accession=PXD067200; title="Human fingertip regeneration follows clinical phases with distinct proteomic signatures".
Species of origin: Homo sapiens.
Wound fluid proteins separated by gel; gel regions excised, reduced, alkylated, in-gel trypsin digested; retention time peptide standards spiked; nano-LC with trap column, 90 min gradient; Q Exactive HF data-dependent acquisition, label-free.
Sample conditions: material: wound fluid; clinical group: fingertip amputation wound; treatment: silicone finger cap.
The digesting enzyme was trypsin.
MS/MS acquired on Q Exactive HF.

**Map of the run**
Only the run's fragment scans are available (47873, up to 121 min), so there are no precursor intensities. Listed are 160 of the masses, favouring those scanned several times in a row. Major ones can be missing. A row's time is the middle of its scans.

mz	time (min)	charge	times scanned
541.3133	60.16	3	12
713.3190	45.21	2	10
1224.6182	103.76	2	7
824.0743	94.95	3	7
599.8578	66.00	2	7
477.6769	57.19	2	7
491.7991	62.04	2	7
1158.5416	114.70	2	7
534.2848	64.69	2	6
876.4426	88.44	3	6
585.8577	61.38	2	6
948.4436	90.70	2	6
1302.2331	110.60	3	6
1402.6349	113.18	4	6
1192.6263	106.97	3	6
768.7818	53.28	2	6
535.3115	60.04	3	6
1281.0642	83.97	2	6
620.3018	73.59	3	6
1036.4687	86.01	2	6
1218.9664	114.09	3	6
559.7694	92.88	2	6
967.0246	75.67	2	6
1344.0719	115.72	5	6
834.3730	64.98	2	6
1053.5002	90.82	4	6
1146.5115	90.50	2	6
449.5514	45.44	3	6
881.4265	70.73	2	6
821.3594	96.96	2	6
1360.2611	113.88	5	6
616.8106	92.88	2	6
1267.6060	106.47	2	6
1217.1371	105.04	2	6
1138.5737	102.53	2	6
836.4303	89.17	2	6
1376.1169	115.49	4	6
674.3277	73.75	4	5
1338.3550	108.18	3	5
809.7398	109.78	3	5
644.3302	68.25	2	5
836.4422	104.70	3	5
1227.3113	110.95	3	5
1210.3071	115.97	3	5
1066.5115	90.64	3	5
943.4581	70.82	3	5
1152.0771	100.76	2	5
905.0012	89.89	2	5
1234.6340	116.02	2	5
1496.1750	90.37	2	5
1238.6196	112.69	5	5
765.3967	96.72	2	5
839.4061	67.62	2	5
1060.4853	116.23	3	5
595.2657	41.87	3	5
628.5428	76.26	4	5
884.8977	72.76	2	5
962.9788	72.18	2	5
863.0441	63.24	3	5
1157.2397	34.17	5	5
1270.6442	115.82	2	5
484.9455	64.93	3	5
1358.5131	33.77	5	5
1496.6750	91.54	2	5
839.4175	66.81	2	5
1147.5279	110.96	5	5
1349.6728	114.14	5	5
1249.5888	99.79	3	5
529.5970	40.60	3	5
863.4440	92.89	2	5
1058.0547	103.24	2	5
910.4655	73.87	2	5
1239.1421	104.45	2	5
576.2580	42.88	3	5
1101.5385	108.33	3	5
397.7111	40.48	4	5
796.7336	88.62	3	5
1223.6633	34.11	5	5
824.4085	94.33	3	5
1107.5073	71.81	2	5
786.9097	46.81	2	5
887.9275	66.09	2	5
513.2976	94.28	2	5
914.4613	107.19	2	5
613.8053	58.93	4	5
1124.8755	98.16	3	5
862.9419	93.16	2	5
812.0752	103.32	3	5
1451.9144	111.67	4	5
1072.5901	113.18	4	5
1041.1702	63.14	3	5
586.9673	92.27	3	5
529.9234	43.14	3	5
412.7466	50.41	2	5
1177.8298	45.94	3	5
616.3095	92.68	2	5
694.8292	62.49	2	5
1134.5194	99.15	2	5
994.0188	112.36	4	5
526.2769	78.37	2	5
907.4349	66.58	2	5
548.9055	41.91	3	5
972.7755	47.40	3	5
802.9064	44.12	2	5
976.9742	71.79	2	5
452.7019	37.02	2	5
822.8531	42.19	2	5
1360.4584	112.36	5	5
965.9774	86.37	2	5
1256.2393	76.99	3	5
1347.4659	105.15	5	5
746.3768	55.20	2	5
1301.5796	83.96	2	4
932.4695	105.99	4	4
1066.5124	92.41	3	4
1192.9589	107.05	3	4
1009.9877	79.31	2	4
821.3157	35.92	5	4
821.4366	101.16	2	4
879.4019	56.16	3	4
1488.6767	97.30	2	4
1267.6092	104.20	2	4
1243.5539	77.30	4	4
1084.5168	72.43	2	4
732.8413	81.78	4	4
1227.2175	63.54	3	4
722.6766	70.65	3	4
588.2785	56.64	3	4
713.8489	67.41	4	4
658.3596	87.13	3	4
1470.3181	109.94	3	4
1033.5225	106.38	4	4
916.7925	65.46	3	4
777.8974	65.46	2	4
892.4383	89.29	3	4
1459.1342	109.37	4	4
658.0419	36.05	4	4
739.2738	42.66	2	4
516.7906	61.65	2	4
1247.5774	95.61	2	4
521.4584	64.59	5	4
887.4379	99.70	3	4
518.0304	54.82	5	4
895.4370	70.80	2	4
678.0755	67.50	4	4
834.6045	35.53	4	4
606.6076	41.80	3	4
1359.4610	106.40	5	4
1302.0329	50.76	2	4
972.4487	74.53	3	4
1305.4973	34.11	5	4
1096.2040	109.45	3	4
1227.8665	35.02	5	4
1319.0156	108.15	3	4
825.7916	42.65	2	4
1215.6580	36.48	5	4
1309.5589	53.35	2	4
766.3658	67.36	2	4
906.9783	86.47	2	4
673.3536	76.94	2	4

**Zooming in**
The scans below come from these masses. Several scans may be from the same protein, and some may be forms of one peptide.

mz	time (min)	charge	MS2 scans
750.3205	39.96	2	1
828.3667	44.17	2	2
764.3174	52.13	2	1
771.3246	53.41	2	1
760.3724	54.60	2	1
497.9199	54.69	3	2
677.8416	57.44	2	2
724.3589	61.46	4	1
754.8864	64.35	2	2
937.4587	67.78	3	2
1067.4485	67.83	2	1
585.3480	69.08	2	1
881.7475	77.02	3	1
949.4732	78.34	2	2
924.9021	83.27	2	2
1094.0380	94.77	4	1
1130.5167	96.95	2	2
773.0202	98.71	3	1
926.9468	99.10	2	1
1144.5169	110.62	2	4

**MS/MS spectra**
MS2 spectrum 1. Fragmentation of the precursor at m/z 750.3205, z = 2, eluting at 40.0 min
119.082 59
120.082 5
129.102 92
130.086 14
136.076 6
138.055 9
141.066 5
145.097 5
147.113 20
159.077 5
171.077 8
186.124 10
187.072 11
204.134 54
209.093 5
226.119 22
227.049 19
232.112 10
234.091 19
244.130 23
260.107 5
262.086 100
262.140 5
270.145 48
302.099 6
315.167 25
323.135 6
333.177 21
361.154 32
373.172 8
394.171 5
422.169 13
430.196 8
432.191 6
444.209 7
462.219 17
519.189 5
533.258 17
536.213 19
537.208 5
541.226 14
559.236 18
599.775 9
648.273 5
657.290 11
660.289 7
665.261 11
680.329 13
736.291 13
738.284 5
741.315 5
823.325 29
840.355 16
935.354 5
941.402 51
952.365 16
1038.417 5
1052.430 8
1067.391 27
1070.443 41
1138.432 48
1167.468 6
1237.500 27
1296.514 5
Interpreted peaks: y1 (147.11), y2 (204.13), y3 (333.18), y4 (462.22), y5 (533.26), y6 (680.33), y7 (840.36), y8 (941.40), y9 (1070.44), y10 2+ (599.78), y11 2+ (657.29), b2 (187.07), b3 (302.10), b4 (430.20), b5 (559.24), b6 (660.29), b9 (1038.42), b10 (1167.47), b11 (1296.51), y1-H2O (129.10), y1-NH3 (130.09), y2-H2O (186.12), y3-H2O (315.17), y4-H2O (444.21), y7-NH3 (823.33), y9-H2O (1052.43), b5-H2O (541.23), a2 (159.08), precursor-H2O 2+ (741.32), internal DKE (373.17), immonium F (120.08)
Call: ADDKETC[Carbamidomethyl]FAEEGK (99%)
Likely co-fragmented peptide: TC[Carbamidomethyl]VADESAENC[Carbamidomethyl]DK/2 at m/z 749.79, with b2 (262.09), y2 (262.14), b3 (361.15), y3 (422.17), b4 (432.19), y4 (536.21), y5 (665.26), y6 (736.29), y8 (952.37), y9 (1067.39), y10 (1138.43), y11 (1237.50)

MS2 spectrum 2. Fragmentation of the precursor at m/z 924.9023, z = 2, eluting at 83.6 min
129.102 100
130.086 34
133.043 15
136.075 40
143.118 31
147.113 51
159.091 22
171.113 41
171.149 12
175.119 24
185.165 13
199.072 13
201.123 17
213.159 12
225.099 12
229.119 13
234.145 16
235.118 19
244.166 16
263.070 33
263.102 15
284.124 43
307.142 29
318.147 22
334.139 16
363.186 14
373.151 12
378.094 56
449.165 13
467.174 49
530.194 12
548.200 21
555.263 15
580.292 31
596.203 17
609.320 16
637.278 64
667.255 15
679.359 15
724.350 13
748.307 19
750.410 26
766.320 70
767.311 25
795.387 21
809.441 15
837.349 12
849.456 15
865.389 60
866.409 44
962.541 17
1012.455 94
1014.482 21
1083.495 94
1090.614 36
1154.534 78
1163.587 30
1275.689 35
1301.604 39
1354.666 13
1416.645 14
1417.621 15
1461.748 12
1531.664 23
Interpreted peaks: y1 (147.11), y2 (307.14), y3 (467.17), y4 (637.28), y6 (865.39), y7 (1012.46), y9 (1154.53), y10 (1301.60), y11 (1416.65), y12 (1531.66), b2 (171.11), b3 (318.15), b5 (548.20), b7 (766.32), b8 (837.35), b10 (1083.50), y1-H2O (129.10), y1-NH3 (130.09), y3-H2O (449.17), b5-H2O (530.19), b7-H2O (748.31), a2 (143.12), internal VE-CO (201.12), internal VE (229.12), internal M[Oxidation]D (263.07), internal DF (263.10), internal DFA (334.14), internal M[Oxidation]DD (378.09), immonium C(cam) (133.04)
Call: AVM[Oxidation]DDFAAFVEK[Acetyl]C[Carbamidomethyl]C[Carbamidomethyl]K (90%)

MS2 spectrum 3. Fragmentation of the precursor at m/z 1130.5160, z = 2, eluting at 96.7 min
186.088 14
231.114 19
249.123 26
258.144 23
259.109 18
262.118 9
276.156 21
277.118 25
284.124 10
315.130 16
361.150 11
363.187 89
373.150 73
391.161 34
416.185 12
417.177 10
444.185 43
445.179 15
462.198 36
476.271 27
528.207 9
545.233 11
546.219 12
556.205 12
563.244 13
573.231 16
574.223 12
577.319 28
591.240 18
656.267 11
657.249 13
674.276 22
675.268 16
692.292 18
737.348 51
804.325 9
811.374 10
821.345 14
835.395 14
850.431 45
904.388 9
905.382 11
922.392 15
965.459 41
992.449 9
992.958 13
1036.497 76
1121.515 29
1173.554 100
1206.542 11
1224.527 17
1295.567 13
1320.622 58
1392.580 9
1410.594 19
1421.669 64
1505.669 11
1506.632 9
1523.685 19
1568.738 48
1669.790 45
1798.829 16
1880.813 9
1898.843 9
Interpreted peaks: y2 (276.16), y3 (363.19), y4 (476.27), y5 (577.32), y6 (737.35), y7 (850.43), y8 (965.46), y9 (1036.50), y10 (1173.55), y11 (1320.62), y12 (1421.67), y13 (1568.74), y14 (1669.79), y14 2+ (835.40), y15 (1798.83), y17 2+ (992.45), b2 (277.12), b3 (391.16), b4 (462.20), b5 (591.24), b6 (692.29), b10 (1224.53), b11 (1295.57), b12 (1410.59), b13 (1523.69), y2-H2O (258.14), b2-H2O (259.11), b3-H2O (373.15), b4-H2O (444.19), b5-H2O (573.23), b6-H2O (674.28), b7-H2O (821.35), b8-H2O (922.39), b12-H2O (1392.58), b13-H2O (1505.67), b16-NH3 (1880.81), a2 (249.12), a5 (563.24), precursor-H2O 2+ (1121.52), internal NA (186.09), internal FN (262.12), internal NAE (315.13), y17 2+ M+1 (992.96)
Call: EFNAETFTFHADIC[Carbamidomethyl]TLSEK (99%)

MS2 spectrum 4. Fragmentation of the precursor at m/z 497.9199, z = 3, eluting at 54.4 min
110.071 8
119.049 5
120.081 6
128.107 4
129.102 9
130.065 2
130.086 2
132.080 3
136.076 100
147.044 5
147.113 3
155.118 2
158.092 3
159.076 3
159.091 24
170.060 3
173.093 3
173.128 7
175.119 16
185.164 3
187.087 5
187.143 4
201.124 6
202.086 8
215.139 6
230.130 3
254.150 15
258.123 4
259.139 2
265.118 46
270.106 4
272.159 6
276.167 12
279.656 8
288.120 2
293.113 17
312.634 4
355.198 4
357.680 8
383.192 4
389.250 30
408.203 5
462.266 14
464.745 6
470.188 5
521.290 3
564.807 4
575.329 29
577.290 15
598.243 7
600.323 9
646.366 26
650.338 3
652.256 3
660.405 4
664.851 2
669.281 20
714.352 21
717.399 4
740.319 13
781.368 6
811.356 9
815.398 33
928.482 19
Interpreted peaks: y1 (175.12), y4 (462.27), y5 (577.29), y6 (714.35), y6 2+ (357.68), y7 (815.40), y7 2+ (408.20), y8 (928.48), y8 2+ (464.75), y9 2+ (521.29), y10 2+ (564.81), y11 2+ (600.32), b2 (293.11), y1-NH3 (158.09), a2 (265.12), internal AS (159.08), internal SI-CO (173.13), internal LT-CO (187.14), internal SI (201.12), internal LT (215.14), internal ASI-H2O (254.15), internal EAS-H2O (270.11), internal ASI (272.16), internal EAS (288.12), immonium H (110.07), immonium Y (136.08)
Call: YEASILTHDSSIR (99%)

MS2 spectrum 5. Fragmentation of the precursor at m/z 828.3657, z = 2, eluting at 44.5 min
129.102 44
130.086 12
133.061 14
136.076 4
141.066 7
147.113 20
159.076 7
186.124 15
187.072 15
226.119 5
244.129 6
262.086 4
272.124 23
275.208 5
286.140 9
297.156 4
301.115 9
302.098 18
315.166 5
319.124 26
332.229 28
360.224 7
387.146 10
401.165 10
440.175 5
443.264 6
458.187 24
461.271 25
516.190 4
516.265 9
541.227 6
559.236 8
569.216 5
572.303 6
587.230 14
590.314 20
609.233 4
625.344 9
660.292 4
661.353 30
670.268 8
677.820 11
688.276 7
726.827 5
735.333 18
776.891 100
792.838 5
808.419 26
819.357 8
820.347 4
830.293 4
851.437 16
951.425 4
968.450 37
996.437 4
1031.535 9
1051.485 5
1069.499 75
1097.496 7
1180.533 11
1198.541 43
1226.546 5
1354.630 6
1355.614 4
Compared with scan 1, the neutral mass is about 156.09 Da heavier. Shared peaks include scan 1's b2, b3 and y1. Moved by the same mass, divided by the ion's charge: scan 1's y10 2+ to 677.82 (y11 2+ here), y11 2+ to 735.33 (y12 2+ here).
Interpreted peaks: y1 (147.11), y2 (275.21), y3 (332.23), y4 (461.27), y5 (590.31), y6 (661.35), y7 (808.42), y8 (968.45), y9 (1069.50), y10 (1198.54), y11 (1354.63), y11 2+ (677.82), y12 2+ (735.33), y13 2+ (792.84), b2 (187.07), b3 (302.10), b4 (458.19), b5 (587.23), b6 (688.28), y1-H2O (129.10), y1-NH3 (130.09), y4-H2O (443.26), y5-H2O (572.30), y8-NH3 (951.43), y9-H2O (1051.49), y10-H2O (1180.53), b4-H2O (440.18), b5-H2O (569.22), b6-H2O (670.27), b7-H2O (830.29), a2 (159.08), a5 (559.24), precursor-H2O 2+ (819.36), internal GK (186.12), internal DK[Formyl]-CO (244.13), internal TC[Carbamidomethyl] (262.09), internal DK[Formyl] (272.12), internal K[Formyl]E (286.14), internal EGK-H2O (297.16), internal EGK (315.17), internal DK[Formyl]E (401.17), internal DDK[Formyl]E (516.19)
Call: ADDK[Formyl]ETC[Carbamidomethyl]FAEEGKK (90%)

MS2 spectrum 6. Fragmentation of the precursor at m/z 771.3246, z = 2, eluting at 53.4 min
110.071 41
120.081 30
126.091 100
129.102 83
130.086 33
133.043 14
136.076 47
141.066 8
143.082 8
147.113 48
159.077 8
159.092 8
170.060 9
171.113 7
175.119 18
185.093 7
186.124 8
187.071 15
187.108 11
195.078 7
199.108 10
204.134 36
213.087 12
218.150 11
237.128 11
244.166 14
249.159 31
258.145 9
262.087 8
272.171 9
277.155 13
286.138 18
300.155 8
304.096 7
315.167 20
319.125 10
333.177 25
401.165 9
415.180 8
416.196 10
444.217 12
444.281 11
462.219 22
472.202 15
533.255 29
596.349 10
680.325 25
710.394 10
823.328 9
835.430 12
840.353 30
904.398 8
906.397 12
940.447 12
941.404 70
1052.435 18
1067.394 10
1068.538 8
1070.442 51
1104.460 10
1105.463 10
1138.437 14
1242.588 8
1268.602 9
Compared with scan 1, this peptide measures about 42.01 Da heavier. Shared peaks include that scan's y2, y3, y4, y5, y6, y7, y8 and y9. Shifted by that mass: scan 1's b4 to 472.20.
Interpreted peaks: y1 (147.11), y2 (204.13), y3 (333.18), y4 (462.22), y5 (533.26), y6 (680.33), y7 (840.35), y8 (941.40), y9 (1070.44), b2 (187.07), b4 (472.20), y1-H2O (129.10), y1-NH3 (130.09), y2-H2O (186.12), y2-NH3 (187.11), y3-H2O (315.17), y7-NH3 (823.33), y9-H2O (1052.44), a2 (159.08), internal DK[Acetyl]-CO (258.15), internal TC[Carbamidomethyl] (262.09), internal DK[Acetyl] (286.14), internal K[Acetyl]E (300.16), internal DDK[Acetyl] (401.17), internal DK[Acetyl]E (415.18), immonium F (120.08), immonium K(ac)-NH3 (126.09), immonium C(cam) (133.04)
Call: ADDK[Acetyl]ETC[Carbamidomethyl]FAEEGK (85%)

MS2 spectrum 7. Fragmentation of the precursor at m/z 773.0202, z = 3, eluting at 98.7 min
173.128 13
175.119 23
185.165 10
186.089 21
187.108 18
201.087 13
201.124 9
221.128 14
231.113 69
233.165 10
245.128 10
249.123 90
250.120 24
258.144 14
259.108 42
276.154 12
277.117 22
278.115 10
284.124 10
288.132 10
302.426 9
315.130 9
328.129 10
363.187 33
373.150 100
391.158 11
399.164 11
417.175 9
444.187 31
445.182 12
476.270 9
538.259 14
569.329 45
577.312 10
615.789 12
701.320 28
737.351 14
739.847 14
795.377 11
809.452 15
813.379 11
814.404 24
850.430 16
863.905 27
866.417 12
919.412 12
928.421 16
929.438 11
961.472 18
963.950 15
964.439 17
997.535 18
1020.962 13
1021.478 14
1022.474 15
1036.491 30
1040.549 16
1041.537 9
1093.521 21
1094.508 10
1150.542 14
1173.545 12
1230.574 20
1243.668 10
Against scan 3, the neutral mass is about 57.02 Da heavier. The peaks in common include that scan's b2, b3, y2, y3, y4, y5, y6 and y7. Shifted by that mass, divided by the ion's charge: that scan's y8 to 1022.47, y9 to 1093.52, y10 to 1230.57, y14 2+ to 863.91, y17 2+ to 1020.96.
Interpreted peaks: y2 (276.15), y3 (363.19), y4 (476.27), y5 (577.31), y6 (737.35), y7 (850.43), y8 (1022.47), y9 (1093.52), y10 (1230.57), y10 2+ (615.79), y12 2+ (739.85), y13 2+ (813.38), y14 2+ (863.91), y15 2+ (928.42), y16 2+ (963.95), y17 2+ (1020.96), y18 2+ (1094.51), b2 (277.12), b3 (391.16), y2-H2O (258.14), y9-H2O 2+ (538.26), y15-H2O 2+ (919.41), b2-H2O (259.11), b3-H2O (373.15), b4-H2O (444.19), a2 (249.12), internal LS-CO (173.13), internal AE (201.09), internal LS (201.12), internal NAE (315.13)
Call: EFNAETFTFHAD[Carbamidomethyl]IC[Carbamidomethyl]TLSEK (75%) / EFNAETFTFH[Carbamidomethyl]ADIC[Carbamidomethyl]TLSEK (15%)

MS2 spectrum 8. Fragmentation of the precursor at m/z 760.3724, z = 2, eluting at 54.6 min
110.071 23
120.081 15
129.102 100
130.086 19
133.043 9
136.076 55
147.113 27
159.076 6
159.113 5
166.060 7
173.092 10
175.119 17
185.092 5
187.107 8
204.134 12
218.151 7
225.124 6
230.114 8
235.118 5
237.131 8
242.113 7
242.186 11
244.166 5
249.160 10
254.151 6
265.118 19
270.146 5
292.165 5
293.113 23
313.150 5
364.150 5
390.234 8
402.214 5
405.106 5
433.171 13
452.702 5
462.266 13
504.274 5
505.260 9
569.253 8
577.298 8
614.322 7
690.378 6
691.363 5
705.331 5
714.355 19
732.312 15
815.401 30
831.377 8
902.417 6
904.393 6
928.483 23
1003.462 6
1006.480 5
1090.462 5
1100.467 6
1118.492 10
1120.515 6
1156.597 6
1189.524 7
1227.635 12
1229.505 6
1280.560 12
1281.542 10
Against scan 4, this peptide measures about 27.99 Da heavier. Shared peaks include that scan's b2, y1, y4, y5, y6, y7 and y8. Shifted by that mass, divided by the ion's charge: scan 4's y11 2+ to 614.32.
Interpreted peaks: y1 (175.12), y4 (462.27), y5 (577.30), y6 (714.36), y7 (815.40), y8 (928.48), y10 (1156.60), y11 (1227.64), y11 2+ (614.32), b2 (293.11), b3 (364.15), a2 (265.12), immonium H (110.07), immonium Y (136.08)
Call: YEAS[Formyl]ILTHDSSIR (65%)

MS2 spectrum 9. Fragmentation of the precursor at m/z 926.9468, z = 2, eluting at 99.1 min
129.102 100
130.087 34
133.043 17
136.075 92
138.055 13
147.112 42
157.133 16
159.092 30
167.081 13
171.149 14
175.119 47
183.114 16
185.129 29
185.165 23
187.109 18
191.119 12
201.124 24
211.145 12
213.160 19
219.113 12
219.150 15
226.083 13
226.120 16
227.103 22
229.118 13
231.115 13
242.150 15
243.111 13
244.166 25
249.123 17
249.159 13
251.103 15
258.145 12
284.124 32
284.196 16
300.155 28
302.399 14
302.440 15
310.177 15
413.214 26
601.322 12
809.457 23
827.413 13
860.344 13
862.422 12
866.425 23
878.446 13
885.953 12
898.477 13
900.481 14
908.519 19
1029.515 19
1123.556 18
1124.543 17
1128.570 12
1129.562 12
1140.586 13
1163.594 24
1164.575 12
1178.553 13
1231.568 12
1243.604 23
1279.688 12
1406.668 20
Interpreted peaks: y1 (147.11), y2 (244.17), y5 (601.32), y8 (900.48), y9 (1029.52), y10 (1128.57), y11 (1243.60), y12 (1406.67), b3 (300.16), y1-H2O (129.10), y1-NH3 (130.09), immonium Y (136.08)
Call: ADLFYDVEALDLES[Formyl]PK (85%)

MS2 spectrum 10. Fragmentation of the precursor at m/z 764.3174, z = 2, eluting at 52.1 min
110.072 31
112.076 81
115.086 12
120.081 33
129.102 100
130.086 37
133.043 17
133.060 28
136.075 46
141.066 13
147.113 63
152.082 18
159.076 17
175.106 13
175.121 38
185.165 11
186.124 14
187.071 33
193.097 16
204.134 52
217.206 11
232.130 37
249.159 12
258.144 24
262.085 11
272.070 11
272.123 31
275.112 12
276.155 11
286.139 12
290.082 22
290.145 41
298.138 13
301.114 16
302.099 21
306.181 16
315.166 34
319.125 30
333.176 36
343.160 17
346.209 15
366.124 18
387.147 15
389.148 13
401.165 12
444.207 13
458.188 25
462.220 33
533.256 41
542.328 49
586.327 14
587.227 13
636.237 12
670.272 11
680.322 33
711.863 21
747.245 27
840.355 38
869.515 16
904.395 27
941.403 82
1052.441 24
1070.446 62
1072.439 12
Compared with scan 1, the neutral mass is about 27.99 Da heavier. Shared peaks include scan 1's y2, y3, y4, y5, y6, y7, y8 and y9. Shifted by that mass: that scan's b4 to 458.19, b5 to 587.23.
Interpreted peaks: y1 (147.11), y2 (204.13), y3 (333.18), y4 (462.22), y5 (533.26), y6 (680.32), y7 (840.36), y8 (941.40), y9 (1070.45), b2 (187.07), b3 (302.10), b4 (458.19), b5 (587.23), y1-H2O (129.10), y1-NH3 (130.09), y2-H2O (186.12), y3-H2O (315.17), y4-H2O (444.21), y9-H2O (1052.44), b6-H2O (670.27), a2 (159.08), internal K[Formyl]E-CO (258.14), internal TC[Carbamidomethyl] (262.09), internal DK[Formyl] (272.12), internal K[Formyl]E (286.14), internal DK[Formyl]E (401.17), immonium F (120.08), immonium C(cam) (133.04)
Call: ADDK[Formyl]ETC[Carbamidomethyl]FAEEGK (90%)

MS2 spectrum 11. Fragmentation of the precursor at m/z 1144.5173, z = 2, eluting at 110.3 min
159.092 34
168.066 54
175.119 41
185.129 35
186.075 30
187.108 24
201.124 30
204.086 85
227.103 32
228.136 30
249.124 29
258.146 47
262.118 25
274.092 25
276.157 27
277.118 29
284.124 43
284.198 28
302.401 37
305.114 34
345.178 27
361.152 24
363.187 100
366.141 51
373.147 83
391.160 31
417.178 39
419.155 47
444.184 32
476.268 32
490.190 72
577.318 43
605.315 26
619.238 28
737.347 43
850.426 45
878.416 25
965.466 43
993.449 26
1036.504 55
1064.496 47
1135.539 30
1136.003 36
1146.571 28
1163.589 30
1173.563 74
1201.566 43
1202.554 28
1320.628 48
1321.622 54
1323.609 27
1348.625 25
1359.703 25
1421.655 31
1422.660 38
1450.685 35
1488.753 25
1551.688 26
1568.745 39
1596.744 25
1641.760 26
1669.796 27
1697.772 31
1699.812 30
Interpreted peaks: none made
Call: unidentified

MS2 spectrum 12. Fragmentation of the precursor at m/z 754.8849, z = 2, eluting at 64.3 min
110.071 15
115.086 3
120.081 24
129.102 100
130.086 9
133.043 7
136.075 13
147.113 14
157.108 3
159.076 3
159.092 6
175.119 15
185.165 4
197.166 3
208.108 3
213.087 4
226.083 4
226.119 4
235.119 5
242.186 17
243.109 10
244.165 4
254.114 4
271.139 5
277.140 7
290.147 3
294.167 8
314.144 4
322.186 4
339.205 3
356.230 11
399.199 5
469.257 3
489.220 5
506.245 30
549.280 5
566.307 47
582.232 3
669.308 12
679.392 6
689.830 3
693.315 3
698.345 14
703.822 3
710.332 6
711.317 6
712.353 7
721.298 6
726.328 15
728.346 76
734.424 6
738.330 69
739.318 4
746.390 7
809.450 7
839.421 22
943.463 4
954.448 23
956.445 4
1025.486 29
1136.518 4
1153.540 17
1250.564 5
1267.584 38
Interpreted peaks: y1 (175.12), y2 (322.19), y3 (469.26), y4 (566.31), y5 (679.39), y6 (839.42), y7 (954.45), y8 (1025.49), y9 (1153.54), y10 (1267.58), y11 2+ (698.35), b2 (242.19), b3 (356.23), b8 (943.46), y1-H2O (157.11), y4-NH3 (549.28), y9-NH3 (1136.52), y10-NH3 (1250.56), y11-NH3 2+ (689.83), b3-NH3 (339.21), internal NQA (314.14), immonium F (120.08), immonium C(cam) (133.04)
Call: IKNQADC[Carbamidomethyl]IPFFR (99%)

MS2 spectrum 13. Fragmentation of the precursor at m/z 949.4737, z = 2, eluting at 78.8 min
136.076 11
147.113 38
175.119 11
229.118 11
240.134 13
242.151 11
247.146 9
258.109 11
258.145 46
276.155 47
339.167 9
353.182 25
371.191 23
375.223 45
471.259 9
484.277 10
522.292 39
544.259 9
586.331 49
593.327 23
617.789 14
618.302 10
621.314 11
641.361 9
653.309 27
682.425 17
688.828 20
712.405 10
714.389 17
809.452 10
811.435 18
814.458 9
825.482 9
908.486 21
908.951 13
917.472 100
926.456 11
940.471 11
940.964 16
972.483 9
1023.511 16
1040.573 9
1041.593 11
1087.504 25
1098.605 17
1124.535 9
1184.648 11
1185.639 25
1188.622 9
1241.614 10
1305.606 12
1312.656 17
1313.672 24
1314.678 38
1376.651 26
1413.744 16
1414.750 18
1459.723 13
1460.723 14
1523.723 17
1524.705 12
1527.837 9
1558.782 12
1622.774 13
Interpreted peaks: y1 (147.11), y2 (276.16), y3 (375.22), y4 (522.29), y5 (593.33), y7 (811.44), y8 (926.46), b2 (258.11), b3 (371.19), b8 (972.48), b9 (1087.50), b9 2+ (544.26), b10 2+ (617.79), b11 (1305.61), b11 2+ (653.31), b12 (1376.65), b12 2+ (688.83), b13 (1523.72), b14 (1622.77), y2-H2O (258.15), b3-H2O (353.18), precursor-H2O 2+ (940.47), precursor-NH3 2+ (940.96), internal VE (229.12), internal QL (242.15), internal FV (247.15)
Call: EQLKAVM[Carbamidomethyl]DDFAAFVEK (55%) / EQLK[Carbamidomethyl]AVMDDFAAFVEK (10%) / EQLKAVMD[Carbamidomethyl]DFAAFVEK (10%)

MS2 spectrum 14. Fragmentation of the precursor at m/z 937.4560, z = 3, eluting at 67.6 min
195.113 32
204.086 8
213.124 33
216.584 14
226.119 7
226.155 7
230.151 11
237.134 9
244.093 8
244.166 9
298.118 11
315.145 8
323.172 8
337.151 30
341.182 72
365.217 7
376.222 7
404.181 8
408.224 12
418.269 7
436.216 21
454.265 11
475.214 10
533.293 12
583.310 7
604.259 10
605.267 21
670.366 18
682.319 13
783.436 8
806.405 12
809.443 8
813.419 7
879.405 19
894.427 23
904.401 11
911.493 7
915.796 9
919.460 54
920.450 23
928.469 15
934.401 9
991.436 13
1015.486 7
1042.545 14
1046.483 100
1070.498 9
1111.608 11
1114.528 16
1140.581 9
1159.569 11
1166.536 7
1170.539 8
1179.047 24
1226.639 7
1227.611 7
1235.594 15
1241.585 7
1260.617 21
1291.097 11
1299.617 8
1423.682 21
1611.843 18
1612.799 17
Interpreted peaks: y4 (418.27), y5 (533.29), y7 (783.44), y8 (911.49), y10 (1111.61), y11 (1226.64), y14 2+ (806.41), y19 2+ (1114.53), y20 2+ (1179.05), y21 2+ (1235.59), y22 2+ (1299.62), b2 (213.12), b3 (341.18), b4 (454.27), b5 (583.31), b9 (1070.50), y20-NH3 2+ (1170.54), y22-NH3 2+ (1291.10), b2-H2O (195.11), b3-H2O (323.17)
Call: [Acetyl]-VAQLEAQC[Carbamidomethyl]QEPC[Carbamidomethyl]KDTVQIHDITGK (85%)

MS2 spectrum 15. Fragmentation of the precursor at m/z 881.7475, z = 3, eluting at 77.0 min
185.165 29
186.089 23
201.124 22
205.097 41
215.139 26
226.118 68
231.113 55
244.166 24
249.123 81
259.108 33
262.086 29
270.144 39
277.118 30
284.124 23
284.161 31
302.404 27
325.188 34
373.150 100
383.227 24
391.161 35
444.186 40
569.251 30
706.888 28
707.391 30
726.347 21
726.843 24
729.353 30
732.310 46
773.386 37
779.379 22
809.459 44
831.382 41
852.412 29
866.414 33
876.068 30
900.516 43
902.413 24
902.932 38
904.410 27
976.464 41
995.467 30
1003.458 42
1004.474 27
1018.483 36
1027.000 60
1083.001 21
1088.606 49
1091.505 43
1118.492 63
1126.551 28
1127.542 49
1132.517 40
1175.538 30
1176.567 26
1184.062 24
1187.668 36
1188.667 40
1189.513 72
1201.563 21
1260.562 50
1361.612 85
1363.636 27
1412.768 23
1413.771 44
Interpreted peaks: y4 (569.25), y5 (732.31), y6 (831.38), y7 (902.41), y8 (1003.46), y9 (1118.49)
Call: N[Deamidated]SLYLQMNSLKTEDTAVYYC[Carbamidomethyl]AR isolated at M+2 (50%) / NSLYLQMN[Deamidated]SLKTEDTAVYYC[Carbamidomethyl]AR isolated at M+2 (30%) / NSLYLQ[Deamidated]MNSLKTEDTAVYYC[Carbamidomethyl]AR isolated at M+2 (10%)

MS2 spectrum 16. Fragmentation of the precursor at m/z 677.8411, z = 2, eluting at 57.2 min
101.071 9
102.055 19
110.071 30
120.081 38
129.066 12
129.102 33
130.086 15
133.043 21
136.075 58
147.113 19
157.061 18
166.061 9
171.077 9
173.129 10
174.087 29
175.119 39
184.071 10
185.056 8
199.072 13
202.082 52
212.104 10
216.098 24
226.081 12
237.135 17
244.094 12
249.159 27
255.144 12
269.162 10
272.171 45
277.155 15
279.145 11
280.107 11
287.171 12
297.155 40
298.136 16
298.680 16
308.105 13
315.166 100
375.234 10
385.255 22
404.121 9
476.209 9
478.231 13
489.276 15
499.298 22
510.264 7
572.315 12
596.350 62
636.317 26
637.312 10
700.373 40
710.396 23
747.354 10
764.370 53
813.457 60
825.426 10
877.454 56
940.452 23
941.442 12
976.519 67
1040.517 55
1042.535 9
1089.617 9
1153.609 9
Interpreted peaks: y1 (175.12), y3 (375.23), y4 (489.28), y5 (636.32), y6 (764.37), y7 (877.45), y8 (1040.52), y9 (1153.61), b2 (202.08), b3 (315.17), b4 (478.23), y5-CH4SO (572.32), y6-CH4SO (700.37), y7-CH4SO (813.46), y8-CH4SO (976.52), b2-H2O (184.07), b2-NH3 (185.06), b3-H2O (297.16), b3-NH3 (298.14), a2 (174.09), a3 (287.17), internal LY-CO (249.16), internal LY (277.16), immonium Q (101.07), immonium Y (136.08)
Call: NSLYLQM[Oxidation]NSLR (85%)

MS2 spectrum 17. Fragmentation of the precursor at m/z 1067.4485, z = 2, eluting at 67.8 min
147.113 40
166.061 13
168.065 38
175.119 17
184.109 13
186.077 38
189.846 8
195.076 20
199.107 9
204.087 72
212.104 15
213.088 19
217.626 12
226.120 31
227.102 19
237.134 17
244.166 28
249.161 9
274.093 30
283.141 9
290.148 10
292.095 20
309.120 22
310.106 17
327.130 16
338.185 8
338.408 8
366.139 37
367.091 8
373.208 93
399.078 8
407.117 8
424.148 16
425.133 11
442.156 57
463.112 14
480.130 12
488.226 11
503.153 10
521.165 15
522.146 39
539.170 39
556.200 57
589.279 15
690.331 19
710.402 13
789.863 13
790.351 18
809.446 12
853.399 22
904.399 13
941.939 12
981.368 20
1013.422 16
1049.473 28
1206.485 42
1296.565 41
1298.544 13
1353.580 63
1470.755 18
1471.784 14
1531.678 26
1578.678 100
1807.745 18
Interpreted peaks: y1 (147.11), y3 (373.21), y4 (488.23), y5 (589.28), y6 (690.33), y7 (853.40), y8 (1013.42), y10 (1296.57), y11 (1353.58), y13 (1578.68), y13 2+ (789.86), y15 (1807.75), y15 2+ (904.40), b2 (212.10), b3 (327.13), b5 (556.20), b2-NH3 (195.08), b3-H2O (309.12), b3-NH3 (310.11), b4-NH3 (424.15), b5-NH3 (539.17), a2 (184.11), internal PE-CO (199.11), internal PD (213.09), internal PQ (226.12), internal PE (227.10), internal PQG (283.14), internal PDND (442.16)
Call: NPDNDPQGPWC[Carbamidomethyl]YTTDPEK (98%)

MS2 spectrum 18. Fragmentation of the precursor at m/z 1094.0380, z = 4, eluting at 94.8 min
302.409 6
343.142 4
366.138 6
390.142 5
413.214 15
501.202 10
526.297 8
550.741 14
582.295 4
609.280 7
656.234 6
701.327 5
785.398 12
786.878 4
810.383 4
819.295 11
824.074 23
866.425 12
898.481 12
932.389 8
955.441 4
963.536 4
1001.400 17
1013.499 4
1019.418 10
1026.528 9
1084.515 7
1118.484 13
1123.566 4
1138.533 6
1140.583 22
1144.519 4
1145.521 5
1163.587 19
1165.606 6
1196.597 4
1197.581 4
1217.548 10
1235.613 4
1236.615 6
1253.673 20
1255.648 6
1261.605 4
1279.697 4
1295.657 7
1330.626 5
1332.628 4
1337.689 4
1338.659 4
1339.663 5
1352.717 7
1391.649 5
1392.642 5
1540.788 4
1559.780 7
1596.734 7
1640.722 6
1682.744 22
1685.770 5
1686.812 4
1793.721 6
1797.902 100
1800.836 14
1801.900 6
Interpreted peaks: none made
Call: no confident match

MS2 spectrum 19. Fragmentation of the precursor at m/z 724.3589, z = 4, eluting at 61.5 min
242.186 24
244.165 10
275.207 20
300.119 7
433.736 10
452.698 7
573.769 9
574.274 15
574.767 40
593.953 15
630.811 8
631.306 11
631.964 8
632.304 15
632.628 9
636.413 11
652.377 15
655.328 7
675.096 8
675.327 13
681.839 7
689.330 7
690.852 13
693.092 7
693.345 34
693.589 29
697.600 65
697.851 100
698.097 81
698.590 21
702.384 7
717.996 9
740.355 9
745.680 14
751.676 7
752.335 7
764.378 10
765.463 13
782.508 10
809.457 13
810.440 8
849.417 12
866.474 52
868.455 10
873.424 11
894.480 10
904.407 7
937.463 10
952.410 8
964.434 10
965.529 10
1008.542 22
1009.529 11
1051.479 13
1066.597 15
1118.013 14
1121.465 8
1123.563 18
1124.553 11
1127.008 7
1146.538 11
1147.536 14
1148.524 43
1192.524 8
Interpreted peaks: none made
Call: no peptide assigned

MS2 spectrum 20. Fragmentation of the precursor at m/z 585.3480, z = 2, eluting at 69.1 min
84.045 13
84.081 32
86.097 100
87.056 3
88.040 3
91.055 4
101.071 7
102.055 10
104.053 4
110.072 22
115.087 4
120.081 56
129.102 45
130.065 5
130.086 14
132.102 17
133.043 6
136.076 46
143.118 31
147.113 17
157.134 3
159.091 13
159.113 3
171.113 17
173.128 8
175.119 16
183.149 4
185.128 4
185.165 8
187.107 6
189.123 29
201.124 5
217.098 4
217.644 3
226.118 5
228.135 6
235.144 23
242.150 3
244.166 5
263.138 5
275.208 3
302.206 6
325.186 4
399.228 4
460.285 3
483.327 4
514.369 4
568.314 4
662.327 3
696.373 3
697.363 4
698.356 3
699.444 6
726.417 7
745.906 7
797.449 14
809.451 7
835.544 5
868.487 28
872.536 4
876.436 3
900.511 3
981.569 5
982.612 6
Interpreted peaks: y1 (132.10), y2 (189.12), y3 (302.21), b5 (483.33), b7 (726.42), b8 (797.45), b8 2+ (399.23), b9 (868.49), b10 (981.57), y2-H2O (171.11), internal VAA (242.15), immonium Q-NH3 (84.05), immonium K-NH3 (84.08), immonium L/I (86.10), immonium Q (101.07)
Call: KLVAAS[Formyl]QAALGL (85%)

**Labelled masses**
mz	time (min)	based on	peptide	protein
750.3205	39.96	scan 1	ADDKETC[Carbamidomethyl]FAEEGK	ALB
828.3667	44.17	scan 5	ADDK[Formyl]ETC[Carbamidomethyl]FAEEGKK	ALB
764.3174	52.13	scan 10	ADDK[Formyl]ETC[Carbamidomethyl]FAEEGK	ALB
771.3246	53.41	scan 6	ADDK[Acetyl]ETC[Carbamidomethyl]FAEEGK	ALB
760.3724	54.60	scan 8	YEAS[Formyl]ILTHDSSIR (uncertain)	FGG, if the peptide is right
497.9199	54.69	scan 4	YEASILTHDSSIR	FGG
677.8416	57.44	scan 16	NSLYLQM[Oxidation]NSLR	IGHV3-7 (or a close relative)
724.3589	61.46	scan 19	not assigned	-
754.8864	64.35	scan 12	IKNQADC[Carbamidomethyl]IPFFR	MPO
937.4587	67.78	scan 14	[Acetyl]-VAQLEAQC[Carbamidomethyl]QEPC[Carbamidomethyl]KDTVQIHDITGK	FGG
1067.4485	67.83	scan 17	NPDNDPQGPWC[Carbamidomethyl]YTTDPEK	PLG
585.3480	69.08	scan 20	KLVAAS[Formyl]QAALGL	ALB
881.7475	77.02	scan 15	N[Deamidated]SLYLQMNSLKTEDTAVYYC[Carbamidomethyl]AR isolated at M+2 (uncertain)	IGHV3-72
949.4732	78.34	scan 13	EQLKAVM[Carbamidomethyl]DDFAAFVEK (uncertain)	ALB, if the peptide is right
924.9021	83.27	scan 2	AVM[Oxidation]DDFAAFVEK[Acetyl]C[Carbamidomethyl]C[Carbamidomethyl]K	ALB
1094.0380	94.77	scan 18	not assigned	-
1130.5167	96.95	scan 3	EFNAETFTFHADIC[Carbamidomethyl]TLSEK	ALB
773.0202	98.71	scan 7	EFNAETFTFHAD[Carbamidomethyl]IC[Carbamidomethyl]TLSEK (site uncertain)	ALB
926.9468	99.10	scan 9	ADLFYDVEALDLES[Formyl]PK	HRG
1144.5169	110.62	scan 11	not assigned	-

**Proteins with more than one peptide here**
- Scans 1, 2, 3, 5, 6, 7, 10 and 20: 5 peptides of Albumin (ALB, P02768). These scans cover residues 525-543 and 570-609 of its 609 residues. Scan 13 may belong here too.
- Scans 4 and 14: 2 peptides of Fibrinogen gamma chain (FGG, P02679). These scans cover residues 122-134 and 154-177 of its 453 residues. Scan 8 may belong here too.